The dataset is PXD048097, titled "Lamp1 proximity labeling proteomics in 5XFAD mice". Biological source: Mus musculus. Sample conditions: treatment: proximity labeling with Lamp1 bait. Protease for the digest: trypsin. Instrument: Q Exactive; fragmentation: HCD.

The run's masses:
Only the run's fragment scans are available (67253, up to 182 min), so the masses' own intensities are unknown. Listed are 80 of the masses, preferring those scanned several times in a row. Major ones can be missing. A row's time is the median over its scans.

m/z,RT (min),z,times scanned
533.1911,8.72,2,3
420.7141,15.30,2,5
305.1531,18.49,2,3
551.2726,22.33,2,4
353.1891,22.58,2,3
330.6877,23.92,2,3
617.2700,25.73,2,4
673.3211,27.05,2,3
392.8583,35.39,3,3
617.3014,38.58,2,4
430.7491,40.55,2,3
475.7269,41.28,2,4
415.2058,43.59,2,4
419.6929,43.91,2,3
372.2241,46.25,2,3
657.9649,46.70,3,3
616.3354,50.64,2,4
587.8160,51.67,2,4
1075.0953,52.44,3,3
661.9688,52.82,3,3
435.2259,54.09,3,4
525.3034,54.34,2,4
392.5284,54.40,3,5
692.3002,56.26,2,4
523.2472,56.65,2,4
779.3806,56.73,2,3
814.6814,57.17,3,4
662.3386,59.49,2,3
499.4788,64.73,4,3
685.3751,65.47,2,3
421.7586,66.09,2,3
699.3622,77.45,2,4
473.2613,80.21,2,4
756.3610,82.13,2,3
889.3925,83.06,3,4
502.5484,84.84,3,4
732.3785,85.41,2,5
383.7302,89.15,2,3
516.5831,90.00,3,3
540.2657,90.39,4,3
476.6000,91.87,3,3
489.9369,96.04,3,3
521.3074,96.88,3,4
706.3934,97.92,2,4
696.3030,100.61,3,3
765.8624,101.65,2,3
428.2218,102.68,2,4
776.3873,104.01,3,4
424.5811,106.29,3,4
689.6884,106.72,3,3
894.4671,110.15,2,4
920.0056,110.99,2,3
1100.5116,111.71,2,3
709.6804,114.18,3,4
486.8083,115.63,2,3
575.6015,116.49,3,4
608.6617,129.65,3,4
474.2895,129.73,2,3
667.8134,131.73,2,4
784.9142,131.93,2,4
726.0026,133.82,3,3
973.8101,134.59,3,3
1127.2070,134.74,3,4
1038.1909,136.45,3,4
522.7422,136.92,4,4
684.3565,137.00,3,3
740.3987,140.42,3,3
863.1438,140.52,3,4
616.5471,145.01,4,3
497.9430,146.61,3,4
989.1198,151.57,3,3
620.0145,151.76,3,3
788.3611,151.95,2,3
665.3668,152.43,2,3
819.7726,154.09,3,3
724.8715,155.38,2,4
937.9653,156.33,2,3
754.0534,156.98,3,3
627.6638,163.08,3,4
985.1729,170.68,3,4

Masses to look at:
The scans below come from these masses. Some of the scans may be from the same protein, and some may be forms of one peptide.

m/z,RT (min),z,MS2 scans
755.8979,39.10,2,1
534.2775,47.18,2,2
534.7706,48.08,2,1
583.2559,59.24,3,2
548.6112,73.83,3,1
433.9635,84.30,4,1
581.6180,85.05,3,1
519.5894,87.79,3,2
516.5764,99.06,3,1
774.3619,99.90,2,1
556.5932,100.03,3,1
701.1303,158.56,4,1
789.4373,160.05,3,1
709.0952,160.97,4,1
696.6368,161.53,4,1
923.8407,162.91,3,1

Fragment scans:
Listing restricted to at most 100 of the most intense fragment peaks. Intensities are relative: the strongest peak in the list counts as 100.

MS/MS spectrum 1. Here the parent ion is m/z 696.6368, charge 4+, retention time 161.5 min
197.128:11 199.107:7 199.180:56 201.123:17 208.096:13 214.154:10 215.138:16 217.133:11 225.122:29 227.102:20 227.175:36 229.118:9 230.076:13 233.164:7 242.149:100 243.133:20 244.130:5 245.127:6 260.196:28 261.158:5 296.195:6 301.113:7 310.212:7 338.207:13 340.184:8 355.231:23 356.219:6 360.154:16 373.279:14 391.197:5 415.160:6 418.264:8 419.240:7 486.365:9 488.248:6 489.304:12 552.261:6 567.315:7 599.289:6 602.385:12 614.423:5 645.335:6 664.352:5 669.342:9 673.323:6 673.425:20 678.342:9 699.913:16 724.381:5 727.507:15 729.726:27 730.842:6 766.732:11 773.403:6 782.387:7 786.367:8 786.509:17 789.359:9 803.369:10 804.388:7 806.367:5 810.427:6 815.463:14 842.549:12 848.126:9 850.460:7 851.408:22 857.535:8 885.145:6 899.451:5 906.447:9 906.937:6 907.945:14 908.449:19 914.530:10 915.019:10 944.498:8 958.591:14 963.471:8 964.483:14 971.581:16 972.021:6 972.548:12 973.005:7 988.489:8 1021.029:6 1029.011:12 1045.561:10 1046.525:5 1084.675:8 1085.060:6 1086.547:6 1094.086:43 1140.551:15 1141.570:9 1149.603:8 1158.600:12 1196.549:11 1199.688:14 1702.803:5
Rank 1: LQLLEPFDKWDGK[Methyl]DLEDLQILIK
Conf.: fairly confident, 85%
Next best: -
From: Aconitate hydratase, mitochondrial (Aco2, Q99KI0)
Matched peaks: 260.196 -> y(2)+; 373.279 -> y(3)+; 486.365 -> y(4)+; 614.423 -> y(5)+; 727.507 -> y(6)+; 842.549 -> y(7)+; 971.581 -> y(8)+; 1084.675 -> y(9)+; 1199.688 -> y(10)+; 699.913 -> y(12)++; 850.460 -> y(14)++; 567.315 -> y(14)+++; 914.530 -> y(15)++; 972.021 -> y(16)++; 1045.561 -> y(17)++; 1094.086 -> y(18)++; 729.726 -> y(18)+++; 1158.600 -> y(19)++; 810.427 -> y(20)+++; 848.126 -> y(21)+++; 242.149 -> b(2)+; 355.231 -> b(3)+; 1029.011 -> b(17)++; 1149.603 -> b(19)++; 766.732 -> b(19)+++; 225.122 -> b(2)-NH3+; 338.207 -> b(3)-NH3+; 214.154 -> a(2)+; 340.184 -> internal-LEP; 356.219 -> internal-LLE; 360.154 -> internal-PFD; 391.197 -> internal-FDK; 488.248 -> internal-PFDK; 789.359 -> internal-PFDKWD

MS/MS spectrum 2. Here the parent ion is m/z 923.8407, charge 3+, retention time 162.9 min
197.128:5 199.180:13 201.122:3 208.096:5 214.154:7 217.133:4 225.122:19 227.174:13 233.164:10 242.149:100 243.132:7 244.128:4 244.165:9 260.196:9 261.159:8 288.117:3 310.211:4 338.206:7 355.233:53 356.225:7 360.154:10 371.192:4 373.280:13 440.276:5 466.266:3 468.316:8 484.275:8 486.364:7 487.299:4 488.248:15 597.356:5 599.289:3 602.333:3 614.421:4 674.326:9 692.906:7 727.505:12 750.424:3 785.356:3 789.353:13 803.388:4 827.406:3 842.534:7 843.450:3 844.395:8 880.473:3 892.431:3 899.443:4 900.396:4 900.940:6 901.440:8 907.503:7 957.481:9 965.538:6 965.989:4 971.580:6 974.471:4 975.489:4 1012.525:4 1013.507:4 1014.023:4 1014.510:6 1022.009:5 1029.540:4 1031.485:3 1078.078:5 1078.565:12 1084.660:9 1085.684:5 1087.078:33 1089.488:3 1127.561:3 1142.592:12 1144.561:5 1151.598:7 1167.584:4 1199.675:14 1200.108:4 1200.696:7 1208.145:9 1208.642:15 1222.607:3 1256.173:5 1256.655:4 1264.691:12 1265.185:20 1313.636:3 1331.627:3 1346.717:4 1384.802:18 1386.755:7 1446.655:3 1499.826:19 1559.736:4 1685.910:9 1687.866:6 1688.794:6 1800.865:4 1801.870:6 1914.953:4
Relative to scan 1, the neutral mass is about 14.02 Da lighter. Shared peaks include that scan's y(3)+, y(4)+, y(5)+, y(6)+, y(7)+, y(8)+, y(9)+ and y(10)+. Moved by the same mass, divided by the ion's charge: scan 1's b(17)++ to 1022.009, y(12)++ to 692.906, y(14)++ to 843.450, y(15)++ to 907.503, y(18)++ to 1087.078.
Rank 1: LQLLEPFDKWDGKDLEDLQILIK
Conf.: confident, 99%
Next best: -
From: Aconitate hydratase, mitochondrial (Aco2, Q99KI0)
Matched peaks: 260.196 -> y(2)+; 373.280 -> y(3)+; 486.364 -> y(4)+; 614.421 -> y(5)+; 727.505 -> y(6)+; 842.534 -> y(7)+; 971.580 -> y(8)+; 1084.660 -> y(9)+; 1199.675 -> y(10)+; 1384.802 -> y(12)+; 692.906 -> y(12)++; 1499.826 -> y(13)+; 750.424 -> y(13)++; 1685.910 -> y(14)+; 843.450 -> y(14)++; 907.503 -> y(15)++; 1087.078 -> y(18)++; 1151.598 -> y(19)++; 1208.145 -> y(20)++; 1264.691 -> y(21)++; 242.149 -> b(2)+; 355.233 -> b(3)+; 468.316 -> b(4)+; 597.356 -> b(5)+; 1022.009 -> b(17)++; 1029.540 -> y(17)-H2O++; 1078.078 -> y(18)-H2O++; 1256.173 -> y(21)-NH3++; 225.122 -> b(2)-NH3+; 338.206 -> b(3)-NH3+; 214.154 -> a(2)+; 199.180 -> internal-LL-CO; 227.174 -> internal-LL; 243.132 -> internal-LE; 244.128 -> internal-DK; 360.154 -> internal-PFD; 484.275 -> internal-QLLE; 488.248 -> internal-PFDK; 674.326 -> internal-PFDKW; 789.353 -> internal-PFDKWD; 1208.642 -> y(20)++ isotope; 1265.185 -> y(21)++ isotope

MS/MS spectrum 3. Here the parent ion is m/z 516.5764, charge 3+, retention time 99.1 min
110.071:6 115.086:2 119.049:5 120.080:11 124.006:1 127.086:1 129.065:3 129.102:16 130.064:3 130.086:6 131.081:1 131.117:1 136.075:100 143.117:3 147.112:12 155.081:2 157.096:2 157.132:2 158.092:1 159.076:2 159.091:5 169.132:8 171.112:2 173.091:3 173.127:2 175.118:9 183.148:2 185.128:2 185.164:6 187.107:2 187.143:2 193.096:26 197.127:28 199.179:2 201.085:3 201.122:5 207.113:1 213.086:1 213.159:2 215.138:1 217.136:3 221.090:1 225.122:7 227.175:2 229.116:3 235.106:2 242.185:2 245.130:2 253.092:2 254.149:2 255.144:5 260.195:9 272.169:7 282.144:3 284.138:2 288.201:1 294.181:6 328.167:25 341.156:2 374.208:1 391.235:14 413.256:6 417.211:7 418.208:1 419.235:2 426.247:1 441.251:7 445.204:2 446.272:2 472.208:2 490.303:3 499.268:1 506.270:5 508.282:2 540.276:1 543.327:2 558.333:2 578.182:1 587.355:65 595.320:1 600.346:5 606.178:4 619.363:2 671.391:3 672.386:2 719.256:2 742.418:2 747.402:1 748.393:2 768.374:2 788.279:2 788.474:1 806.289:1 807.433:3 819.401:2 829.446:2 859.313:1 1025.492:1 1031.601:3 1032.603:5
Rank 1: C[Trioxidation]TTDHISAAGPWLK
Conf.: doubtful, 35%
Next best: -
From: Aconitate hydratase, mitochondrial (Aco2, Q99KI0), if the peptide is right
Matched peaks: 147.112 -> y(1)+; 260.195 -> y(2)+; 446.272 -> y(3)+; 543.327 -> y(4)+; 272.169 -> y(4)++; 600.346 -> y(5)+; 671.391 -> y(6)+; 742.418 -> y(7)+; 829.446 -> y(8)+; 606.178 -> b(5)+; 719.256 -> b(6)+; 806.289 -> b(7)+; 129.102 -> y(1)-H2O+; 130.086 -> y(1)-NH3+; 242.185 -> y(2)-H2O+; 788.279 -> b(7)-H2O+; 859.313 -> b(8)-H2O+; 124.006 -> a(1)+; 578.182 -> a(5)+; 110.071 -> imm(H); 159.091 -> imm(W)

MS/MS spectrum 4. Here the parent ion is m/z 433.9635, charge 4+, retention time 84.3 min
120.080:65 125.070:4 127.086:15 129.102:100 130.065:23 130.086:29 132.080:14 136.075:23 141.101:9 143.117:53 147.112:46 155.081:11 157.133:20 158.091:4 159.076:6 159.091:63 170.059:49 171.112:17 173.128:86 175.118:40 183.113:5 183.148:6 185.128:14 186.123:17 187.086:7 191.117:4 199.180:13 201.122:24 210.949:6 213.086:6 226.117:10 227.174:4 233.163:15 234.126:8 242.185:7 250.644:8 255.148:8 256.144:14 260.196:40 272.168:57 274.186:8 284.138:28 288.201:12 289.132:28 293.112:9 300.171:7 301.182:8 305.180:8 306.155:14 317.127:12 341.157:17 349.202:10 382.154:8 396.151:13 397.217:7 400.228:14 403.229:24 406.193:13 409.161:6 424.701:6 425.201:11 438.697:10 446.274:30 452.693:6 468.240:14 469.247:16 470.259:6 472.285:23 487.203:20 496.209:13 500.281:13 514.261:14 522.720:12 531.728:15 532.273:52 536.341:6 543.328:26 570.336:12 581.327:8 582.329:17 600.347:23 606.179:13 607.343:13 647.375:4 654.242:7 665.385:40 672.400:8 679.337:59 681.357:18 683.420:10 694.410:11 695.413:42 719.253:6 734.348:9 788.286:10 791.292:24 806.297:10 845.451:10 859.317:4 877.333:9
Rank 1: GKC[Trioxidation]TTDHISAAGPWLK
Conf.: tentative, 55%
Next best: -
From: Aconitate hydratase, mitochondrial (Aco2, Q99KI0), if the peptide is right
Matched peaks: 147.112 -> y(1)+; 260.196 -> y(2)+; 446.274 -> y(3)+; 543.328 -> y(4)+; 272.168 -> y(4)++; 600.347 -> y(5)+; 186.123 -> b(2)+; 654.242 -> b(6)+; 791.292 -> b(7)+; 396.151 -> b(7)++; 452.693 -> b(8)++; 496.209 -> b(9)++; 531.728 -> b(10)++; 129.102 -> y(1)-H2O+; 130.086 -> y(1)-NH3+; 242.185 -> y(2)-H2O+; 487.203 -> b(9)-H2O++; 522.720 -> b(10)-H2O++; 226.117 -> internal-AGP; 341.157 -> internal-GPW; 159.091 -> imm(W)

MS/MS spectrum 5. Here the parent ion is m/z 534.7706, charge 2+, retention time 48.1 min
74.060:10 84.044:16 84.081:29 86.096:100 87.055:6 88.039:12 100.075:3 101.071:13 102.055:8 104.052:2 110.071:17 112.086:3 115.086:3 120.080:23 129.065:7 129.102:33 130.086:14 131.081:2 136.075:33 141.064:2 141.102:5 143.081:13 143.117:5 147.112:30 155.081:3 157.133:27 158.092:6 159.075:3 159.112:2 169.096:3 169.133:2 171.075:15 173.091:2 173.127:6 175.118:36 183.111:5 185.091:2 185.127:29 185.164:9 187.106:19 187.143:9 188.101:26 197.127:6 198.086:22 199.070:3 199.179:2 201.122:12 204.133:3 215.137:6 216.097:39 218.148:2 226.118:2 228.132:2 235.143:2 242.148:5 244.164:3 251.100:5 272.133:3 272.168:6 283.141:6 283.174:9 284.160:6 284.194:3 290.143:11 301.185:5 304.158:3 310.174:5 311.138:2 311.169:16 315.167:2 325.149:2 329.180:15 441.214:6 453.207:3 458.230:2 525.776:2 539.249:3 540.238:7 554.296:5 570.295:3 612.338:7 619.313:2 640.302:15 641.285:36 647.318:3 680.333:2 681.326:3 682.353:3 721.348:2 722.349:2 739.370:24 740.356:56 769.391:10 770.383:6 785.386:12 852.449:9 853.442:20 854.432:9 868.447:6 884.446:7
Rank 1: NTIVTSYN[Deamidated]R
Conf.: confident, 99%
Next best: -
From: Aconitate hydratase, mitochondrial (Aco2, Q99KI0)
Matched peaks: 175.118 -> y(1)+; 290.143 -> y(2)+; 453.207 -> y(3)+; 540.238 -> y(4)+; 641.285 -> y(5)+; 740.356 -> y(6)+; 853.442 -> y(7)+; 216.097 -> b(2)+; 329.180 -> b(3)+; 158.092 -> y(1)-NH3+; 272.133 -> y(2)-H2O+; 722.349 -> y(6)-H2O+; 198.086 -> b(2)-H2O+; 199.070 -> b(2)-NH3+; 311.169 -> b(3)-H2O+; 87.055 -> a(1)+; 188.101 -> a(2)+; 301.185 -> a(3)+; 173.127 -> internal-VT-CO; 183.111 -> internal-VT-H2O; 187.143 -> internal-TI-CO; 197.127 -> internal-TI-H2O; 201.122 -> internal-VT; 215.137 -> internal-TI; 251.100 -> internal-SY; 74.060 -> imm(T); 86.096 -> imm(L/I); 112.086 -> imm(R-NH3); 136.075 -> imm(Y)

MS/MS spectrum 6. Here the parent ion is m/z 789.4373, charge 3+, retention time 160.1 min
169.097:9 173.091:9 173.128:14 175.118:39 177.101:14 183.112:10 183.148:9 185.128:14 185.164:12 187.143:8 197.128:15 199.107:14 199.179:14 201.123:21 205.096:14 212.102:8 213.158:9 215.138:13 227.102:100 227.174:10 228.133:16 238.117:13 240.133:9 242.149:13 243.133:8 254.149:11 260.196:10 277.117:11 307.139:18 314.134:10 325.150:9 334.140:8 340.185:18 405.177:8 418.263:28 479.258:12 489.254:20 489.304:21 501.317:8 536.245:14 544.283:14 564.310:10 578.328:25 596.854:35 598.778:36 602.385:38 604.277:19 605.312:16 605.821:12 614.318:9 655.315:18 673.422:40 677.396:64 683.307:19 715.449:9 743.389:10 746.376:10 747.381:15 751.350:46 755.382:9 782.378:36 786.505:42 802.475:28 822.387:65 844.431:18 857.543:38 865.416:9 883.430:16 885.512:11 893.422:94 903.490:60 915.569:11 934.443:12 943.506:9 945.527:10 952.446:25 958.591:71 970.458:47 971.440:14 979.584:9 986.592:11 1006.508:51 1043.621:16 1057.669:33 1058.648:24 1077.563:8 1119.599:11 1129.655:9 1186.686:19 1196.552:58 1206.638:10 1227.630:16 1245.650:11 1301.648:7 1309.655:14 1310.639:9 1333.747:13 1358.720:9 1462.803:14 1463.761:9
Rank 1: PETHAFVTSPEIVTALAIAGTLK
Conf.: confident, 99%
Next best: -
From: Aconitate hydratase, mitochondrial (Aco2, Q99KI0)
Matched peaks: 260.196 -> y(2)+; 418.263 -> y(4)+; 489.304 -> y(5)+; 602.385 -> y(6)+; 673.422 -> y(7)+; 786.505 -> y(8)+; 857.543 -> y(9)+; 958.591 -> y(10)+; 1057.669 -> y(11)+; 227.102 -> b(2)+; 536.245 -> b(5)+; 683.307 -> b(6)+; 782.378 -> b(7)+; 883.430 -> b(8)+; 970.458 -> b(9)+; 1196.552 -> b(11)+; 598.778 -> b(11)++; 655.315 -> b(12)++; 755.382 -> b(14)++; 201.123 -> y(4)-NH3++; 865.416 -> b(8)-H2O+; 952.446 -> b(9)-H2O+; 746.376 -> b(14)-H2O++; 199.107 -> a(2)+; 242.149 -> internal-IAG; 314.134 -> internal-SPE; 340.185 -> internal-PEI

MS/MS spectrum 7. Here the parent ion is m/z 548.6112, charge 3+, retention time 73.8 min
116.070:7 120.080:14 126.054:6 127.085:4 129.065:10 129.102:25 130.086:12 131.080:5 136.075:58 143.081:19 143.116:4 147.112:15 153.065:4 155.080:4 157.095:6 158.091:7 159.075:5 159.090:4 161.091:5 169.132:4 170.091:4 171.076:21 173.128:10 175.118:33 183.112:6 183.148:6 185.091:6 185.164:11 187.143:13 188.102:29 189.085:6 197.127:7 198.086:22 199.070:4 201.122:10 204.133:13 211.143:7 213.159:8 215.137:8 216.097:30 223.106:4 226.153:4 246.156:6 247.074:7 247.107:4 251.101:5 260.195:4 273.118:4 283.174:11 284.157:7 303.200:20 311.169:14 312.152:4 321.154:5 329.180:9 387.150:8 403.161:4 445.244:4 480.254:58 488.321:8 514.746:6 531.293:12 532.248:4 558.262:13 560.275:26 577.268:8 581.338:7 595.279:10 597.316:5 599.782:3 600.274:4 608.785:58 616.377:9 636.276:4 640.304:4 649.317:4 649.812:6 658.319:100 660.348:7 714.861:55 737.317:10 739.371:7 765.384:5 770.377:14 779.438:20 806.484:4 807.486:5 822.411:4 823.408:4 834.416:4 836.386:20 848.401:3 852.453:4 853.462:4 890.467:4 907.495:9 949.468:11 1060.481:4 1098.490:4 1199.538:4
Compared with scan 5, the neutral mass is about 575.29 Da heavier. The peaks in common include scan 5's b(2)+, b(3)+ and y(1)+.
Rank 1: NTIVTSYNRN[Deamidated]FTGR
Conf.: confident, 98%
Next best: -
From: Aconitate hydratase, mitochondrial (Aco2, Q99KI0)
Matched peaks: 175.118 -> y(1)+; 480.254 -> y(4)+; 595.279 -> y(5)+; 514.746 -> y(8)++; 558.262 -> y(9)++; 608.785 -> y(10)++; 658.319 -> y(11)++; 714.861 -> y(12)++; 765.384 -> y(13)++; 216.097 -> b(2)+; 329.180 -> b(3)+; 158.091 -> y(1)-NH3+; 577.268 -> y(5)-H2O+; 848.401 -> y(7)-NH3+; 1098.490 -> y(9)-NH3+; 1199.538 -> y(10)-NH3+; 599.782 -> y(10)-H2O++; 600.274 -> y(10)-NH3++; 649.317 -> y(11)-H2O++; 649.812 -> y(11)-NH3++; 198.086 -> b(2)-H2O+; 199.070 -> b(2)-NH3+; 311.169 -> b(3)-H2O+; 312.152 -> b(3)-NH3+; 188.102 -> a(2)+; 822.411 -> precursor++; 131.080 -> internal-TG-CO; 159.075 -> internal-TG; 161.091 -> internal-TS-CO; 171.076 -> internal-TS-H2O; 173.128 -> internal-VT-CO; 183.112 -> internal-VT-H2O; 185.164 -> internal-IV-CO; 187.143 -> internal-TI-CO; 189.085 -> internal-TS; 197.127 -> internal-TI-H2O; 201.122 -> internal-VT; 213.159 -> internal-IV; 215.137 -> internal-TI; 223.106 -> internal-SY-CO; 251.101 -> internal-SY; 120.080 -> imm(F); 136.075 -> imm(Y)

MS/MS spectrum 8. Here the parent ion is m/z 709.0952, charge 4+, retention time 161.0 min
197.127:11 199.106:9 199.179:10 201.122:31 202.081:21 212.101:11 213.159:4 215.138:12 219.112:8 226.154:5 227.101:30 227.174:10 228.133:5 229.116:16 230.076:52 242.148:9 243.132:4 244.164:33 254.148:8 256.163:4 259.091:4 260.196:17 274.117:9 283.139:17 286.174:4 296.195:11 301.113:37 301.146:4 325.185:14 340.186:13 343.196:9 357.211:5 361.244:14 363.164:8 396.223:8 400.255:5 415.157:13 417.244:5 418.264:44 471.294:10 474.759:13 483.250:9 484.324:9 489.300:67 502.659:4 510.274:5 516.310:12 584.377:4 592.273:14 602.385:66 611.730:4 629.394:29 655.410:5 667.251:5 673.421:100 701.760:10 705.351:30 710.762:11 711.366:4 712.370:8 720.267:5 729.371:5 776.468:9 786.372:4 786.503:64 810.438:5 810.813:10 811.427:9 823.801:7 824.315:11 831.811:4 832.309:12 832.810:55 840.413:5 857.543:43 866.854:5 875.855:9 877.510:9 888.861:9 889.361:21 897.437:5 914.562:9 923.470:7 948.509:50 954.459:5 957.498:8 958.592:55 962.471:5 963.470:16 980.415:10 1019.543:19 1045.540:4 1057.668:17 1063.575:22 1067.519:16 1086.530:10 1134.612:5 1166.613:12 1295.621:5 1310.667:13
Compared with scan 6, this peptide measures about 467.06 Da heavier. Shared peaks include that scan's y(4)+, y(5)+, y(6)+, y(7)+, y(8)+, y(9)+, y(10)+ and y(11)+. Moved by the same mass, divided by the ion's charge: that scan's b(11)++ to 832.309 (b(15)++ here), b(12)++ to 888.861 (b(16)++ here).
Rank 1: NDANPETHAFVTSPEIVTALAIAGTLK plus an iron(III) ion in place of three protons (+52.911 Da), site not determined
Conf.: fairly confident, 90%
Next best: -
From: Aconitate hydratase, mitochondrial (Aco2, Q99KI0)
Matched peaks: 260.196 -> y(2)+; 361.244 -> y(3)+; 418.264 -> y(4)+; 489.300 -> y(5)+; 602.385 -> y(6)+; 673.421 -> y(7)+; 786.503 -> y(8)+; 857.543 -> y(9)+; 958.592 -> y(10)+; 1057.668 -> y(11)+; 230.076 -> b(2)+; 301.113 -> b(3)+; 415.157 -> b(4)+; 832.309 -> b(15)++; 888.861 -> b(16)++; 400.255 -> y(4)-H2O+; 201.122 -> y(4)-NH3++; 471.294 -> y(5)-H2O+; 584.377 -> y(6)-H2O+; 655.410 -> y(7)-H2O+; 823.801 -> b(15)-NH3++; 202.081 -> a(2)+; 197.127 -> internal-TL-H2O; 199.106 -> internal-PE-CO; 212.101 -> internal-NP; 213.159 -> internal-IV; 215.138 -> internal-TL; 219.112 -> internal-AF; 227.101 -> internal-PE; 242.148 -> internal-IAG; 256.163 -> internal-ALA; 283.139 -> internal-ANP; 286.174 -> internal-TAL; 343.196 -> internal-IAGT; 357.211 -> internal-TALA

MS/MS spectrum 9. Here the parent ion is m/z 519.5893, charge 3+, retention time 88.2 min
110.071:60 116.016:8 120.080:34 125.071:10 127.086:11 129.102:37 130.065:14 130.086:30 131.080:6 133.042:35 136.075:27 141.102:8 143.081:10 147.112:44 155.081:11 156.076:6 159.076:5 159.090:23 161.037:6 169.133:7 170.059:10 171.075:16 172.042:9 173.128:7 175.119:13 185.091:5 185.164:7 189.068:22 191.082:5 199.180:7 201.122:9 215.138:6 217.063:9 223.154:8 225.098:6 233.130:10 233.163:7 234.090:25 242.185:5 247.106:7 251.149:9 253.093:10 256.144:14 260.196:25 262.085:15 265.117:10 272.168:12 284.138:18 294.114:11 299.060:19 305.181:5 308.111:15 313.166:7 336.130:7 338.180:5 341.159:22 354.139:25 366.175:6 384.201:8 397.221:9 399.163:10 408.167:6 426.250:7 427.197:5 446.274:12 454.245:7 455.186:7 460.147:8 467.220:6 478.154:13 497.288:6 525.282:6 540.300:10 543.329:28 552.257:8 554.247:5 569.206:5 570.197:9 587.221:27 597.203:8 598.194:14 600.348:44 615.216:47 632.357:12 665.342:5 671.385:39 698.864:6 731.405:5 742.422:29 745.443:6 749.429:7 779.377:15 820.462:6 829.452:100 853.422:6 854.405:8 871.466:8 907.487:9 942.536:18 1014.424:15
Rank 1: C[Carbamidomethyl]TTDHISAAGPWLK
Conf.: confident, 99%
Next best: -
From: Aconitate hydratase, mitochondrial (Aco2, Q99KI0)
Matched peaks: 147.112 -> y(1)+; 260.196 -> y(2)+; 446.274 -> y(3)+; 543.329 -> y(4)+; 272.168 -> y(4)++; 600.348 -> y(5)+; 671.385 -> y(6)+; 742.422 -> y(7)+; 829.452 -> y(8)+; 942.536 -> y(9)+; 540.300 -> y(10)++; 698.864 -> y(13)++; 262.085 -> b(2)+; 478.154 -> b(4)+; 615.216 -> b(5)+; 308.111 -> b(5)++; 408.167 -> b(7)++; 1014.424 -> b(10)+; 129.102 -> y(1)-H2O+; 130.086 -> y(1)-NH3+; 242.185 -> y(2)-H2O+; 460.147 -> b(4)-H2O+; 597.203 -> b(5)-H2O+; 399.163 -> b(7)-H2O++; 133.042 -> a(1)+; 234.090 -> a(2)+; 587.221 -> a(5)+; 127.086 -> internal-GP-CO; 131.080 -> internal-SA-CO; 143.081 -> internal-AA; 155.081 -> internal-GP; 159.076 -> internal-SA; 173.128 -> internal-IS-CO; 201.122 -> internal-IS; 223.154 -> internal-HI-CO; 225.098 -> internal-DH-CO; 251.149 -> internal-HI; 253.093 -> internal-DH; 256.144 -> internal-PW-CO; 284.138 -> internal-PW; 336.130 -> internal-TDH-H2O; 338.180 -> internal-HIS; 341.159 -> internal-GPW; 354.139 -> internal-TDH; 366.175 -> internal-DHI; 397.221 -> internal-PWL; 454.245 -> internal-GPWL; 455.186 -> internal-TTDH; 467.220 -> internal-TDHI; 110.071 -> imm(H); 159.090 -> imm(W)

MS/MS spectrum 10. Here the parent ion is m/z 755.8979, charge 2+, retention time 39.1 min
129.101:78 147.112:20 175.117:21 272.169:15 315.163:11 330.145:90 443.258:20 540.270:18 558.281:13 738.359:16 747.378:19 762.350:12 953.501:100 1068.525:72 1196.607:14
Rank 1: KGEKN[Deamidated]TIVTSYNR
Conf.: fairly confident, 90%
Next best: -
From: Aconitate hydratase, mitochondrial (Aco2, Q99KI0)
Matched peaks: 175.117 -> y(1)+; 953.501 -> y(8)+; 1068.525 -> y(9)+; 1196.607 -> y(10)+; 315.163 -> b(3)+; 443.258 -> b(4)+; 558.281 -> b(5)+; 540.270 -> b(5)-H2O+; 747.378 -> precursor-NH3++

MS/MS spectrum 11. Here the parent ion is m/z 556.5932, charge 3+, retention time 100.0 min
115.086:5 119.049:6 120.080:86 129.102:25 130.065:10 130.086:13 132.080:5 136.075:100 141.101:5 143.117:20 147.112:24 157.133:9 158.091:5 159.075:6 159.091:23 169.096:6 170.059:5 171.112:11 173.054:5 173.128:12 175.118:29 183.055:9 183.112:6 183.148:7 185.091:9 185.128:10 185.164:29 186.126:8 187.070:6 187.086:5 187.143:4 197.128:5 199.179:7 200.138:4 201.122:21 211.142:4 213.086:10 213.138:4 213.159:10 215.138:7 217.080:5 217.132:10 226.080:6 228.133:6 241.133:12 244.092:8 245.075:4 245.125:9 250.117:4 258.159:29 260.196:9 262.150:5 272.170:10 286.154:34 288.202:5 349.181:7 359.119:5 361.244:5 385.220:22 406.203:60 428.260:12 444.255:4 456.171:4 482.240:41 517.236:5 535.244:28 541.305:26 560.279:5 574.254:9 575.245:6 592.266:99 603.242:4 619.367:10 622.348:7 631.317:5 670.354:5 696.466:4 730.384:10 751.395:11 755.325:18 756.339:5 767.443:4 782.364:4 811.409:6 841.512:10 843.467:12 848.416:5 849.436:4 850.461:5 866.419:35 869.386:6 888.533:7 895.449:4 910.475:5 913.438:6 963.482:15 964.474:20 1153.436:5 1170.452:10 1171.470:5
Rank 1: WVVIGDENYGEGSSR
Conf.: confident, 99%
Next best: -
From: Aconitate hydratase, mitochondrial (Aco2, Q99KI0)
Matched peaks: 175.118 -> y(1)+; 262.150 -> y(2)+; 349.181 -> y(3)+; 406.203 -> y(4)+; 535.244 -> y(5)+; 592.266 -> y(6)+; 755.325 -> y(7)+; 1170.452 -> y(11)+; 286.154 -> b(2)+; 385.220 -> b(3)+; 670.354 -> b(6)+; 913.438 -> b(8)+; 158.091 -> y(1)-NH3+; 245.125 -> y(2)-NH3+; 517.236 -> y(5)-H2O+; 574.254 -> y(6)-H2O+; 575.245 -> y(6)-NH3+; 1153.436 -> y(11)-NH3+; 258.159 -> a(2)+; 226.080 -> internal-GEG-H2O; 244.092 -> internal-GEG; 359.119 -> internal-DEN; 136.075 -> imm(Y); 159.091 -> imm(W)

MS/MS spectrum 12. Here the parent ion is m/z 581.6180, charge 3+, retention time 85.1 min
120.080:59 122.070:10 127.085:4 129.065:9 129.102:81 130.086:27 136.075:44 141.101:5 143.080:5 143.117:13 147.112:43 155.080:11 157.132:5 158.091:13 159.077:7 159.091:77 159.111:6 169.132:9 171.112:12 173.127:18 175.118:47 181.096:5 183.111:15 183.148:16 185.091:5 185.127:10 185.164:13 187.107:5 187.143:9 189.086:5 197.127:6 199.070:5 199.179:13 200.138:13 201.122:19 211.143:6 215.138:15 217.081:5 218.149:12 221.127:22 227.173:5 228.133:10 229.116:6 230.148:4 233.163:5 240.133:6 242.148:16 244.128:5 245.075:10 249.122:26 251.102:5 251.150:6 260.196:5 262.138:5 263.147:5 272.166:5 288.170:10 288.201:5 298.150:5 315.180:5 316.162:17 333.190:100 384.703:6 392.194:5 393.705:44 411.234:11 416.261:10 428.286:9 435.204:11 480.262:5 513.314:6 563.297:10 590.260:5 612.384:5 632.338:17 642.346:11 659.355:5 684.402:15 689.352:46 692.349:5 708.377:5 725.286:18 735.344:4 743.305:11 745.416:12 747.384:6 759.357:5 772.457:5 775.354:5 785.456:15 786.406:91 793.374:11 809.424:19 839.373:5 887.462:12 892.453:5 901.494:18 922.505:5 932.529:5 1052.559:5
Rank 1: C[Trioxidation]KSQFTITPGSEQIR
Conf.: leaning, 75%
Next best: -
From: Aconitate hydratase, mitochondrial (Aco2, Q99KI0), if the peptide is right
Matched peaks: 175.118 -> y(1)+; 288.201 -> y(2)+; 416.261 -> y(3)+; 632.338 -> y(5)+; 689.352 -> y(6)+; 786.406 -> y(7)+; 393.705 -> y(7)++; 887.462 -> y(8)+; 743.305 -> b(6)+; 158.091 -> y(1)-NH3+; 384.703 -> y(7)-H2O++; 725.286 -> b(6)-H2O+; 839.373 -> b(7)-NH3+; 120.080 -> imm(F)

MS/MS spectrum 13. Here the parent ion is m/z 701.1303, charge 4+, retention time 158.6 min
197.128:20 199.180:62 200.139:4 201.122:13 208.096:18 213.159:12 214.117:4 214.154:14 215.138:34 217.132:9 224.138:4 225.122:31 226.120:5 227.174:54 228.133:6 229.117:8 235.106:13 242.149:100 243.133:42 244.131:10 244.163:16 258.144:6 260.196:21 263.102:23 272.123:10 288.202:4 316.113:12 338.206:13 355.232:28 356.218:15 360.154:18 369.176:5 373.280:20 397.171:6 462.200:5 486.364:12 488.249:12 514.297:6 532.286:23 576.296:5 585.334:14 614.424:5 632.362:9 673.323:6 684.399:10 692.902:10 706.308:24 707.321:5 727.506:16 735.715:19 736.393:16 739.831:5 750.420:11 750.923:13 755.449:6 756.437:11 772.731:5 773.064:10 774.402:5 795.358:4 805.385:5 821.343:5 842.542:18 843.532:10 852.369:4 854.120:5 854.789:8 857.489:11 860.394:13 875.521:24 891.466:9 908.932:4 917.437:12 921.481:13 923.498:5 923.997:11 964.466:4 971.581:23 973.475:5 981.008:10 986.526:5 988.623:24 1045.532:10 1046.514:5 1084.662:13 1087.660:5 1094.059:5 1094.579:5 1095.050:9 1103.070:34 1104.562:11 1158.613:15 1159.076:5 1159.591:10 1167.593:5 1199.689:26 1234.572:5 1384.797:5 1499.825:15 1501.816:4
Against scan 2, this peptide measures about 31.99 Da heavier. The peaks in common include that scan's y(7)+, y(8)+, y(9)+, y(10)+, y(12)+, y(12)++, y(13)+ and y(13)++. Moved by the same mass, divided by the ion's charge: scan 2's y(15)++ to 923.498, y(18)++ to 1103.070, y(19)++ to 1167.593.
Rank 1: LQLLEPFDKW[Dioxidation]DGKDLEDLQILIK
Conf.: leaning, 80%
Next best: -
From: Aconitate hydratase, mitochondrial (Aco2, Q99KI0), if the peptide is right
Matched peaks: 260.196 -> y(2)+; 373.280 -> y(3)+; 486.364 -> y(4)+; 614.424 -> y(5)+; 727.506 -> y(6)+; 842.542 -> y(7)+; 971.581 -> y(8)+; 1084.662 -> y(9)+; 1199.689 -> y(10)+; 1384.797 -> y(12)+; 692.902 -> y(12)++; 1499.825 -> y(13)+; 750.420 -> y(13)++; 923.498 -> y(15)++; 981.008 -> y(16)++; 1103.070 -> y(18)++; 735.715 -> y(18)+++; 1167.593 -> y(19)++; 854.120 -> y(21)+++; 242.149 -> b(2)+; 355.232 -> b(3)+; 684.399 -> y(12)-NH3++; 1045.532 -> y(17)-H2O++; 1094.059 -> y(18)-H2O++; 1159.076 -> y(19)-NH3++; 224.138 -> b(2)-H2O+; 225.122 -> b(2)-NH3+; 338.206 -> b(3)-NH3+; 214.154 -> a(2)+; 356.218 -> internal-LLE; 360.154 -> internal-PFD; 462.200 -> internal-DKW[Dioxidation]; 488.249 -> internal-PFDK; 821.343 -> internal-PFDKW[Dioxidation]D; 750.923 -> y(13)++ isotope

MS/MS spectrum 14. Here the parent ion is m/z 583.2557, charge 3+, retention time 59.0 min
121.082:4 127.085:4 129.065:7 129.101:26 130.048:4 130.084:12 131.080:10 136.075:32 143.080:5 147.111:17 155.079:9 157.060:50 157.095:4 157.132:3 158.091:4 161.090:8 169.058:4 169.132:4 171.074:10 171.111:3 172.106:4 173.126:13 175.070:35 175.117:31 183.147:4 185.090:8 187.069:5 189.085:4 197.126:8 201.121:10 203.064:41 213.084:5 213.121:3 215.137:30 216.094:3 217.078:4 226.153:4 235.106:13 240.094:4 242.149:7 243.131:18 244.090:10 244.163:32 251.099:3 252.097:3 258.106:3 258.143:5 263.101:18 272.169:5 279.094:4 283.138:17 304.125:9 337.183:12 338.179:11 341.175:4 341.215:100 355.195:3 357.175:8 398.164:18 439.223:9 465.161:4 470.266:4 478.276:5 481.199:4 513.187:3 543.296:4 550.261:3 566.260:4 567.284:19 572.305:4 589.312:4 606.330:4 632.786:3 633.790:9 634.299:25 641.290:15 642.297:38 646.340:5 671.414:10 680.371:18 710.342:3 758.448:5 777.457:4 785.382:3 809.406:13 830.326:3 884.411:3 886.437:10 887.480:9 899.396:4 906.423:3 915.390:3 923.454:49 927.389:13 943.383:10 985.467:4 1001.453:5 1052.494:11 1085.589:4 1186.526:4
Rank 1: unknown

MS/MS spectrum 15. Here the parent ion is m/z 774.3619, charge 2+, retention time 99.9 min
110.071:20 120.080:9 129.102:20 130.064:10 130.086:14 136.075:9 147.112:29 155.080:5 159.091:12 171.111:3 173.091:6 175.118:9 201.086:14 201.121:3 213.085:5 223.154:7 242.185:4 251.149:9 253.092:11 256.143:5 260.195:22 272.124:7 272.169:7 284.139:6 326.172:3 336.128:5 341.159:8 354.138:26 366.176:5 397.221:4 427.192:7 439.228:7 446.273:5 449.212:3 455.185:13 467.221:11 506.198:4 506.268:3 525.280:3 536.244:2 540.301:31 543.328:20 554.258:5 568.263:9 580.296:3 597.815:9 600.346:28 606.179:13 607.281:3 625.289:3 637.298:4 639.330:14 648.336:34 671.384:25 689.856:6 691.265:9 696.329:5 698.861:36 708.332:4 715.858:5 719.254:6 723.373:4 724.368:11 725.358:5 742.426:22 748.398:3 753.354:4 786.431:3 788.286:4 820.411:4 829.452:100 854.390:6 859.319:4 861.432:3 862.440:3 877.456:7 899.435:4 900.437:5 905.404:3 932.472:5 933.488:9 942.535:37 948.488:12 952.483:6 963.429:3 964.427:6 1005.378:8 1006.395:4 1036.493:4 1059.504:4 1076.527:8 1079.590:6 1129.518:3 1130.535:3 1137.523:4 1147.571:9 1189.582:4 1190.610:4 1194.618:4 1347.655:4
Against scan 9, the neutral mass is about 9.04 Da lighter. Recurring here: that scan's y(4)+, y(5)+, y(6)+, y(7)+, y(8)+, y(9)+, y(10)++ and y(13)++. Shifted by that mass: that scan's b(5)+ to 606.179.
Rank 1: C[Trioxidation]TTDHISAAGPWLK
Conf.: fairly confident, 90%
Next best: -
From: Aconitate hydratase, mitochondrial (Aco2, Q99KI0)
Matched peaks: 147.112 -> y(1)+; 260.195 -> y(2)+; 446.273 -> y(3)+; 543.328 -> y(4)+; 600.346 -> y(5)+; 671.384 -> y(6)+; 742.426 -> y(7)+; 829.452 -> y(8)+; 942.535 -> y(9)+; 1079.590 -> y(10)+; 540.301 -> y(10)++; 1194.618 -> y(11)+; 597.815 -> y(11)++; 648.336 -> y(12)++; 698.861 -> y(13)++; 606.179 -> b(5)+; 129.102 -> y(1)-H2O+; 130.086 -> y(1)-NH3+; 242.185 -> y(2)-H2O+; 639.330 -> y(12)-H2O++; 689.856 -> y(13)-H2O++; 788.286 -> b(7)-H2O+; 859.319 -> b(8)-H2O+; 155.080 -> internal-GP; 201.121 -> internal-IS; 223.154 -> internal-HI-CO; 251.149 -> internal-HI; 253.092 -> internal-DH; 256.143 -> internal-PW-CO; 284.139 -> internal-PW; 336.128 -> internal-TDH-H2O; 341.159 -> internal-GPW; 354.138 -> internal-TDH; 366.176 -> internal-DHI; 397.221 -> internal-PWL; 455.185 -> internal-TTDH; 467.221 -> internal-TDHI; 110.071 -> imm(H); 159.091 -> imm(W)

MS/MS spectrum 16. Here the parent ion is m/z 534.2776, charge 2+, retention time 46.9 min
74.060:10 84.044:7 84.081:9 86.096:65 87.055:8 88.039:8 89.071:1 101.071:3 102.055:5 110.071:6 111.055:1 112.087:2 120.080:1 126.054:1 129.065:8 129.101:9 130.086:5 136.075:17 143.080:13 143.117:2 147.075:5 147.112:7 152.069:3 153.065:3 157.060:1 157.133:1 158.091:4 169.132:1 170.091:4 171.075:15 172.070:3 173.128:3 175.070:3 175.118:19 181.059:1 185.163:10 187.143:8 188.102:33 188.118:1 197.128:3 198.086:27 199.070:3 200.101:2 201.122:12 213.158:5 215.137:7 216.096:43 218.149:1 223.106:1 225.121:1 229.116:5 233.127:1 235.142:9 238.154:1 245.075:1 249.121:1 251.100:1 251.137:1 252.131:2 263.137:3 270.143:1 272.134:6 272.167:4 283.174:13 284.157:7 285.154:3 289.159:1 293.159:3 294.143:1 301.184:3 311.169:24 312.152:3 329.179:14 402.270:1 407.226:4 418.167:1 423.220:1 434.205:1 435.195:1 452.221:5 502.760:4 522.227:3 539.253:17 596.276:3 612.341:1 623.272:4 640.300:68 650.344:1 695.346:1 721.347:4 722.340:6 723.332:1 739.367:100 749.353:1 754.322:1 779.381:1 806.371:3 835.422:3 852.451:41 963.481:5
Relative to scan 5, this peptide measures about 0.99 Da lighter. Shared peaks include scan 5's b(2)+, b(3)+ and y(1)+. Shifted by that mass: scan 5's y(2)+ to 289.159, y(3)+ to 452.221, y(4)+ to 539.253, y(5)+ to 640.300, y(6)+ to 739.367.
Rank 1: NTIVTSYNR
Conf.: confident, 99%
Next best: -
From: Aconitate hydratase, mitochondrial (Aco2, Q99KI0)
Matched peaks: 175.118 -> y(1)+; 289.159 -> y(2)+; 452.221 -> y(3)+; 539.253 -> y(4)+; 640.300 -> y(5)+; 739.367 -> y(6)+; 852.451 -> y(7)+; 216.096 -> b(2)+; 329.179 -> b(3)+; 779.381 -> b(7)+; 158.091 -> y(1)-NH3+; 272.134 -> y(2)-NH3+; 435.195 -> y(3)-NH3+; 522.227 -> y(4)-NH3+; 623.272 -> y(5)-NH3+; 722.340 -> y(6)-NH3+; 835.422 -> y(7)-NH3+; 198.086 -> b(2)-H2O+; 199.070 -> b(2)-NH3+; 311.169 -> b(3)-H2O+; 312.152 -> b(3)-NH3+; 87.055 -> a(1)+; 188.102 -> a(2)+; 301.184 -> a(3)+; 173.128 -> internal-VT-CO; 185.163 -> internal-IV-CO; 187.143 -> internal-TI-CO; 197.128 -> internal-TI-H2O; 201.122 -> internal-VT; 213.158 -> internal-IV; 215.137 -> internal-TI; 223.106 -> internal-SY-CO; 251.100 -> internal-SY; 74.060 -> imm(T); 86.096 -> imm(L/I); 112.087 -> imm(R-NH3); 136.075 -> imm(Y)

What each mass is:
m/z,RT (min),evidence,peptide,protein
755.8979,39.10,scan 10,KGEKN[Deamidated]TIVTSYNR,Aco2
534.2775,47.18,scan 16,NTIVTSYNR,Aco2
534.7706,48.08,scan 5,NTIVTSYN[Deamidated]R,Aco2
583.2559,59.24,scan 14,unknown,-
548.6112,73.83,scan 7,NTIVTSYNRN[Deamidated]FTGR,Aco2
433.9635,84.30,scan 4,GKC[Trioxidation]TTDHISAAGPWLK (uncertain),"Aco2, if the peptide is right"
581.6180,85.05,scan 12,C[Trioxidation]KSQFTITPGSEQIR (uncertain),"Aco2, if the peptide is right"
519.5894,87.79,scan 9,C[Carbamidomethyl]TTDHISAAGPWLK,Aco2
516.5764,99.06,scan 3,C[Trioxidation]TTDHISAAGPWLK (only a guess),"Aco2, if the peptide is right"
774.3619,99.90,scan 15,C[Trioxidation]TTDHISAAGPWLK,Aco2
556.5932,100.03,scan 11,WVVIGDENYGEGSSR,Aco2
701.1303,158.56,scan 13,LQLLEPFDKW[Dioxidation]DGKDLEDLQILIK (uncertain),"Aco2, if the peptide is right"
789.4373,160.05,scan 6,PETHAFVTSPEIVTALAIAGTLK,Aco2
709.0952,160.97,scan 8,NDANPETHAFVTSPEIVTALAIAGTLK with an iron(III) ion in place of three protons (+52.911 Da); the site is not settled,Aco2
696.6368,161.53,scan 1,LQLLEPFDKWDGK[Methyl]DLEDLQILIK,Aco2
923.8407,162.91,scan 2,LQLLEPFDKWDGKDLEDLQILIK,Aco2

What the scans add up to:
- Scans 1, 2, 5, 6, 7, 8, 9, 10, 11, 15 and 16: 8 peptides of Aconitate hydratase, mitochondrial (Aco2, Q99KI0). These scans cover residues 462-506, 565-587, 592-605 and 657-671 of its 780 residues. Scans 3, 4, 12 and 13 may belong here too.